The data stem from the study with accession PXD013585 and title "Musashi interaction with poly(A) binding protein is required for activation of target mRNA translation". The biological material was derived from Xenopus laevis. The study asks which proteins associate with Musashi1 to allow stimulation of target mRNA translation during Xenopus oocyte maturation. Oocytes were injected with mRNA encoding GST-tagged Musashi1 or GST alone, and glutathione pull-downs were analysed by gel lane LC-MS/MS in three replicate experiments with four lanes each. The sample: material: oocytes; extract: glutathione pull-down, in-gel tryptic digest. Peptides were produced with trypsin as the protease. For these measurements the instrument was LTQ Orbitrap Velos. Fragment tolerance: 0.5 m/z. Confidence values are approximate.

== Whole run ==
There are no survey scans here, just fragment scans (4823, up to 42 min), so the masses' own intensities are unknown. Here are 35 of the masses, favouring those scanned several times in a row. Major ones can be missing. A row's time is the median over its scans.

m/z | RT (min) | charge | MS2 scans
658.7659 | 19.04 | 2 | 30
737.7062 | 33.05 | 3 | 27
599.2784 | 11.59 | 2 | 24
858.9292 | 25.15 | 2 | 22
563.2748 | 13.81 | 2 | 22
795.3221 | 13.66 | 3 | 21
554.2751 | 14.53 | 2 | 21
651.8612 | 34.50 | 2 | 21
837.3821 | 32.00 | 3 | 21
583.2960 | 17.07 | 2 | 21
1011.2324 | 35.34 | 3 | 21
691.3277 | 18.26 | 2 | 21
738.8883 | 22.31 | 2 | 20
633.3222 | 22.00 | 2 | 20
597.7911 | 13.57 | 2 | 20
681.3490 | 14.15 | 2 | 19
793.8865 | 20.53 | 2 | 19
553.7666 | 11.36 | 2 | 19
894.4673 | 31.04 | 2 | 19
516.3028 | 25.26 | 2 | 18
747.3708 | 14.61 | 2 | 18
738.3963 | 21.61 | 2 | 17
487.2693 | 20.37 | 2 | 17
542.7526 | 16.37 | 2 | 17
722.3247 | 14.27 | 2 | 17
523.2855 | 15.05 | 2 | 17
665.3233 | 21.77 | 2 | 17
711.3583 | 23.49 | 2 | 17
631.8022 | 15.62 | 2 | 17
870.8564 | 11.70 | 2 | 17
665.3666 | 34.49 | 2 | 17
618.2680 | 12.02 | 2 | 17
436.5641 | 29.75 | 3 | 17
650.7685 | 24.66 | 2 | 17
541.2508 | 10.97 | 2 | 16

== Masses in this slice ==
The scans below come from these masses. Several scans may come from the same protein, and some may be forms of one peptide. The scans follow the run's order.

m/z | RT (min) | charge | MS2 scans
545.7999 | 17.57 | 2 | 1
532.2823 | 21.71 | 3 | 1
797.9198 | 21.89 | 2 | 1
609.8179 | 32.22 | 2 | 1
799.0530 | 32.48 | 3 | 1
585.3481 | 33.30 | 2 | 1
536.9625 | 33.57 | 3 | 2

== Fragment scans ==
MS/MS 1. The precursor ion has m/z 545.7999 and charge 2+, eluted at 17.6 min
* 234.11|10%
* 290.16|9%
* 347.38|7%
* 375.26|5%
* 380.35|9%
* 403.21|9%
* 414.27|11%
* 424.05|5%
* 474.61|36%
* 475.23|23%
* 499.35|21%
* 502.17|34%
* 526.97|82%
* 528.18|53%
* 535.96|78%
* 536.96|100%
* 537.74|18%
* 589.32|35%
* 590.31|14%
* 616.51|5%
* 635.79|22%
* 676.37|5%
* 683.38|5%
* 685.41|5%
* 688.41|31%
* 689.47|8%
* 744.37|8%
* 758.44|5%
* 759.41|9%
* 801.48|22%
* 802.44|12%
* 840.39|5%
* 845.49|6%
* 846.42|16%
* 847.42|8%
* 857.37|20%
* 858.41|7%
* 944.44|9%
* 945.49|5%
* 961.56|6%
Suggested sequence: ASMIVNQLSK (prob. 99%)
Source protein: LOC398496 protein (LOC398496, Q7ZWS3)
Interpreted peaks:
y2	234.11
b3	290.16
y3	347.38
a4	375.26
b4	403.21
y4	475.23
b5	502.17
precursor-H2O 2+	536.96
y5	589.32
y5 13C	590.31
y6	688.41
y6 13C	689.47
b7	744.37
y7	801.48
y7 13C	802.44
b8-NH3	840.39
b8	857.37
b8 13C	858.41
b9	944.44
b9 13C	945.49

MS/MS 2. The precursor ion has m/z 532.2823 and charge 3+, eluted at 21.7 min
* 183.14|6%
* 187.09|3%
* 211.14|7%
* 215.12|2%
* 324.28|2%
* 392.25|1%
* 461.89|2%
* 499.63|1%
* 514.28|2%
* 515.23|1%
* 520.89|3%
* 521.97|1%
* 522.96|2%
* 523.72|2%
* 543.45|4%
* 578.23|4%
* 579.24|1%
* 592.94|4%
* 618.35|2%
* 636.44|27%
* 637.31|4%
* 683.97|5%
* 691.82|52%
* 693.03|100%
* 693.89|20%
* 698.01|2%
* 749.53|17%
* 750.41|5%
Suggested sequence: PLISVYSEKGETSGK (prob. 99%)
Source protein: Large ribosomal subunit protein uL4B (rpl4-b, P02385)
Interpreted peaks:
a2	183.14
y2-NH3	187.09
b2	211.14
y4	392.25
y9 2+	461.89
y10 2+	543.45
y6	578.23
y6 13C	579.24
y11 2+	592.94
y12 2+	636.44
y13-H2O 2+	683.97
y13 2+	693.03
y14 2+	749.53

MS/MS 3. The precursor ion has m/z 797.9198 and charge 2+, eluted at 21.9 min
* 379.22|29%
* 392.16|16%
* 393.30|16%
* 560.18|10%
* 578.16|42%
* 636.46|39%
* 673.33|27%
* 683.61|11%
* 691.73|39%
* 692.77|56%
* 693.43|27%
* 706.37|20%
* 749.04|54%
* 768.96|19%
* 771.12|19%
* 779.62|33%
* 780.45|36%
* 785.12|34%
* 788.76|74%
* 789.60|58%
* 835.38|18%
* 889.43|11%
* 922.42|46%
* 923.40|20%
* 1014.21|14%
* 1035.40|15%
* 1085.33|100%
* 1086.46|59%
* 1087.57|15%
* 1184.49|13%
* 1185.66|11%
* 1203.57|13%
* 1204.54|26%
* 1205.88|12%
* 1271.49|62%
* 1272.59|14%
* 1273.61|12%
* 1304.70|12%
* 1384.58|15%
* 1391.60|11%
Same neutral mass as scan 2, in a different charge state and at about the same time. The peaks in common include that scan's y4, y6, y12 2+ and y13 2+.
Suggested sequence: PLISVYSEKGETSGK (prob. 99%)
Source protein: Large ribosomal subunit protein uL4B (rpl4-b, P02385)
Interpreted peaks:
y4	392.16
b4-H2O	393.30
y6-H2O	560.18
y6	578.16
y12 2+	636.46
b6	673.33
y13 2+	692.77
y7	706.37
precursor-H2O 2+	788.76
y8	835.38
b8	889.43
y9	922.42
y9 13C	923.40
y10	1085.33
y10 13C	1086.46
y11	1184.49
y11 13C	1185.66
b11	1203.57
y12	1271.49
y12 13C	1272.59
b12	1304.70
y13	1384.58
b13	1391.60

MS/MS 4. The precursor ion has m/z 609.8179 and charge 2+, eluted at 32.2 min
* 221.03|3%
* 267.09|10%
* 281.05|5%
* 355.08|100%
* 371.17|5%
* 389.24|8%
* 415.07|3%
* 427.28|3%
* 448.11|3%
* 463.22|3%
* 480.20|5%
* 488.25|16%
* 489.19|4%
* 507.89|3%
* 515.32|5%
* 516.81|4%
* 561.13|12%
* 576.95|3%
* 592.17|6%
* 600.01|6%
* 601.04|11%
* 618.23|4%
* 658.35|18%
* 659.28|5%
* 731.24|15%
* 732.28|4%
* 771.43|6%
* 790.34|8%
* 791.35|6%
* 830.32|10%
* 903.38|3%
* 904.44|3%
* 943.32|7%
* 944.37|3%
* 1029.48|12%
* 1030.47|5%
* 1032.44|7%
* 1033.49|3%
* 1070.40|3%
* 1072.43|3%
Suggested sequence: [+42.0106]-M[+15.9949]EEIGIVIEK (prob. 99%)
Source protein: 26S proteasome regulatory subunit 6B (psmc4.L, Q6PAD3)
Interpreted peaks:
y3-H2O	371.17
y3	389.24
b3	448.11
y4	488.25
y4 13C	489.19
y9 2+	515.32
b4	561.13
precursor-H2O 2+	601.04
b5	618.23
y6	658.35
y6 13C	659.28
b6	731.24
b6 13C	732.28
y7	771.43
b7	830.32
b8	943.32
b8 13C	944.37
y9	1029.48
y9 13C	1030.47
b9	1072.43

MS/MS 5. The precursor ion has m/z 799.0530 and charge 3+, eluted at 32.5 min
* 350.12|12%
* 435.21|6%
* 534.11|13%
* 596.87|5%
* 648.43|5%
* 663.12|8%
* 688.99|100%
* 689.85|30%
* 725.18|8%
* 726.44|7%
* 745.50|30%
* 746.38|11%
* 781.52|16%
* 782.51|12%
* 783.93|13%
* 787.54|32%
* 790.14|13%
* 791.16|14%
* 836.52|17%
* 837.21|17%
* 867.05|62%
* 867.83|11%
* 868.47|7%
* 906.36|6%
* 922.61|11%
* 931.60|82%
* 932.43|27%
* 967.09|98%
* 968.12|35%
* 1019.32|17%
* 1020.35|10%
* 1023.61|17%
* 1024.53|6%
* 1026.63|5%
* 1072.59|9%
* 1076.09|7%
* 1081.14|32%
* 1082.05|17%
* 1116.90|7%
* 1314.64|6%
Suggested sequence: YADLAEDQLPSC[+57.0215]ESLKDTIAR (prob. 99%)
Source protein: Phosphoglycerate mutase (pgam1.S, Q6AZP8)
Interpreted peaks:
b3	350.12
a4	435.21
b5	534.11
y10 2+	596.87
b6	663.12
y12 2+	688.99
y13 2+	745.50
b14-H2O 2+	781.52
b14 2+	790.14
y15 2+	867.05
b8	906.36
y16-H2O 2+	922.61
y16 2+	931.60
y17 2+	967.09
b9	1019.32
b9 13C	1020.35
y18 2+	1023.61
y19 2+	1081.14
y20 2+	1116.90

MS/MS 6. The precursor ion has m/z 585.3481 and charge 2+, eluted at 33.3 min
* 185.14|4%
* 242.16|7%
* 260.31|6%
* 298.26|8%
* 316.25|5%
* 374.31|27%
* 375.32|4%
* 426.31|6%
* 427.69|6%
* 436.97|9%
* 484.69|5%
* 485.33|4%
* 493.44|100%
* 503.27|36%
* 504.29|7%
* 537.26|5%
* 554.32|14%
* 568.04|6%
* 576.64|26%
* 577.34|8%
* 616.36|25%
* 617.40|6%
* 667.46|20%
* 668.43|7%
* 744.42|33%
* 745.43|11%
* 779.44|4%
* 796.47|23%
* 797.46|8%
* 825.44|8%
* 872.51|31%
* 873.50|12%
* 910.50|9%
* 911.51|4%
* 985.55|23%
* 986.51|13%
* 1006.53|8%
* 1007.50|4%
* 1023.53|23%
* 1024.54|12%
Suggested sequence: AIQLEIQNLK (prob. 85%) or AILQEIQNLK (prob. 15%)
Source protein: RING finger protein 207 (rnf207.L, A0A8J1L738)
Interpreted peaks (first sequence):
b2	185.14
y2-H2O	242.16
y2	260.31
y3	374.31
y3 13C	375.32
b4	426.31
y4-NH3	485.33
y8 2+	493.44
b5-H2O	537.26
precursor-H2O 2+	576.64
b6	668.43
y6	744.42
y6 13C	745.43
b7-NH3	779.44
b7	796.47
b7 13C	797.46
b8	910.50
b8 13C	911.51
y8	985.55
y8 13C	986.51
b9-NH3	1006.53
b9-NH3 13C	1007.50
b9	1023.53
b9 13C	1024.54

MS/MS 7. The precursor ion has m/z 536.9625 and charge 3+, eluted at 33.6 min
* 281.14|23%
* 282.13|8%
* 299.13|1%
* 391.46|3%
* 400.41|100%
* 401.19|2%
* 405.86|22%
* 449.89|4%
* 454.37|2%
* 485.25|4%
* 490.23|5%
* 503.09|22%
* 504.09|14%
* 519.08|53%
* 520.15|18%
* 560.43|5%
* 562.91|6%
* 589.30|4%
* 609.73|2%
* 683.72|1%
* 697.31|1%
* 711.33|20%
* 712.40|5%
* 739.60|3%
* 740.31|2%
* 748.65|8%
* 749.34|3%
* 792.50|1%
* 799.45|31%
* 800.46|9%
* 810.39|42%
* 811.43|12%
Suggested sequence: IEEIPEVPLVVEDK (prob. 99%)
Source protein: Large ribosomal subunit protein uL4B (rpl4-b, P02385) (or a close relative)
Interpreted peaks:
y7 2+	400.41
b7 2+	405.86
y8 2+	449.89
b8 2+	454.37
b4	485.25
y4	490.23
b10 2+	560.43
y10 2+	562.91
y5	589.30
b6	711.33
b6 13C	712.40
y13 2+	748.65
y7	799.45
y7 13C	800.46
b7	810.39
b7 13C	811.43

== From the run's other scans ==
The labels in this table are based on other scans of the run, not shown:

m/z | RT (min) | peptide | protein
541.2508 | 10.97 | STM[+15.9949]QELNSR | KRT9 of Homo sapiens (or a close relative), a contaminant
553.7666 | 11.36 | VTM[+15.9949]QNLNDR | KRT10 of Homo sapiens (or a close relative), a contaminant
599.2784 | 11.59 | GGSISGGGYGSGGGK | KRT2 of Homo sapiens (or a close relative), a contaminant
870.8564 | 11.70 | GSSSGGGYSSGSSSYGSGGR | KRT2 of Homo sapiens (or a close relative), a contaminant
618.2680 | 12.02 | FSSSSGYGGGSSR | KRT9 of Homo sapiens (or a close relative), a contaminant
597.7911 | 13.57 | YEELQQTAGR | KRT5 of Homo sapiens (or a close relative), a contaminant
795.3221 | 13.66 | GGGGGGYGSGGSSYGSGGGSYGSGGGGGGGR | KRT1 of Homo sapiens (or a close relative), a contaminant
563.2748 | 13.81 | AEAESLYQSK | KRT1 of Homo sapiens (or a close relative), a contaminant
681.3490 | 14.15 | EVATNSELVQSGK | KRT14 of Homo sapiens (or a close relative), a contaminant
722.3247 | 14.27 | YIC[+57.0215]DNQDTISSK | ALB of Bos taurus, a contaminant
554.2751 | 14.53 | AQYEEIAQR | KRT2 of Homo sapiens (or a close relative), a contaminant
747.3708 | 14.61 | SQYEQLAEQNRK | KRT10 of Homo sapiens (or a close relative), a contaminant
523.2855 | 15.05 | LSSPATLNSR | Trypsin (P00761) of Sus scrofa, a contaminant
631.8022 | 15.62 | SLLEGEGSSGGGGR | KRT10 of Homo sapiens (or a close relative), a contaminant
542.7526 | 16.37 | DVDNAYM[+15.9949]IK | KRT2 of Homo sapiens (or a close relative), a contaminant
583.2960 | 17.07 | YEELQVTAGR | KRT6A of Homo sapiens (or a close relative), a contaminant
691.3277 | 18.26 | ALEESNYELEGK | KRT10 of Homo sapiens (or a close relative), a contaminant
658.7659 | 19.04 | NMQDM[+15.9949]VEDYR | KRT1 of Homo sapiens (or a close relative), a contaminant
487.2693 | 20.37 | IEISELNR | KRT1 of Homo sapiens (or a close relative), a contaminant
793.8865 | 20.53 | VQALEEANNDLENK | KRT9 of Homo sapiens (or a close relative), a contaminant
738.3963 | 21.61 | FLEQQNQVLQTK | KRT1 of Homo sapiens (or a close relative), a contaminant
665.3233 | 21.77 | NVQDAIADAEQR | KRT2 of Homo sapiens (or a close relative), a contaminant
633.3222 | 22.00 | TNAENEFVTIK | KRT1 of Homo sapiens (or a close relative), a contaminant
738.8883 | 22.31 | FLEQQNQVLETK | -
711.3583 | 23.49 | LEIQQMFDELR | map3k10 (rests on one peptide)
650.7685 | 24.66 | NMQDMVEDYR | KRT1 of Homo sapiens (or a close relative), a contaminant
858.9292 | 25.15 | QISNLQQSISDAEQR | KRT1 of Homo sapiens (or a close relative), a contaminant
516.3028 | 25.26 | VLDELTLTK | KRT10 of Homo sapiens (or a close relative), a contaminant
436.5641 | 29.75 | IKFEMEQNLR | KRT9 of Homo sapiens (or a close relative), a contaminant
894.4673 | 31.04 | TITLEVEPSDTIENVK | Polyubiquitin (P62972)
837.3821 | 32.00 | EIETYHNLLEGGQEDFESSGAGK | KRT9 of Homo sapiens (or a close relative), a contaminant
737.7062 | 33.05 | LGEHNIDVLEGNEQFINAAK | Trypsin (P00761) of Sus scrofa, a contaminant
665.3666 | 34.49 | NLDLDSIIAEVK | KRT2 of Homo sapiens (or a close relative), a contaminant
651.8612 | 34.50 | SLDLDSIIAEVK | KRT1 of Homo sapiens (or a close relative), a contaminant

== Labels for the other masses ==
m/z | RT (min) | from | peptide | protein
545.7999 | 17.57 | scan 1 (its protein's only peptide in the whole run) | ASMIVNQLSK | LOC398496 protein (Q7ZWS3) (rests on one peptide)
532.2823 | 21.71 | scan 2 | PLISVYSEKGETSGK | rpl4-b
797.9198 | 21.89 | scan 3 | PLISVYSEKGETSGK | rpl4-b
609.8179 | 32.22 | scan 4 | [+42.0106]-M[+15.9949]EEIGIVIEK | psmc4.L
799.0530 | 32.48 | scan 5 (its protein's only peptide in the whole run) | YADLAEDQLPSC[+57.0215]ESLKDTIAR | pgam1.S (rests on one peptide)
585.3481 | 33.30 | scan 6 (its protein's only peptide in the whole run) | AIQLEIQNLK | rnf207.L (rests on one peptide)
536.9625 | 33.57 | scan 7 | IEEIPEVPLVVEDK | rpl4-b (or a close relative)
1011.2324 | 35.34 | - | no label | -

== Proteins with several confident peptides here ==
- Scans 2, 3 and 7: 2 peptides of Large ribosomal subunit protein uL4B (rpl4-b, P02385). These scans cover residues 10-24 and 148-161 of its 401 residues. 1 of the peptides could also come from a close relative.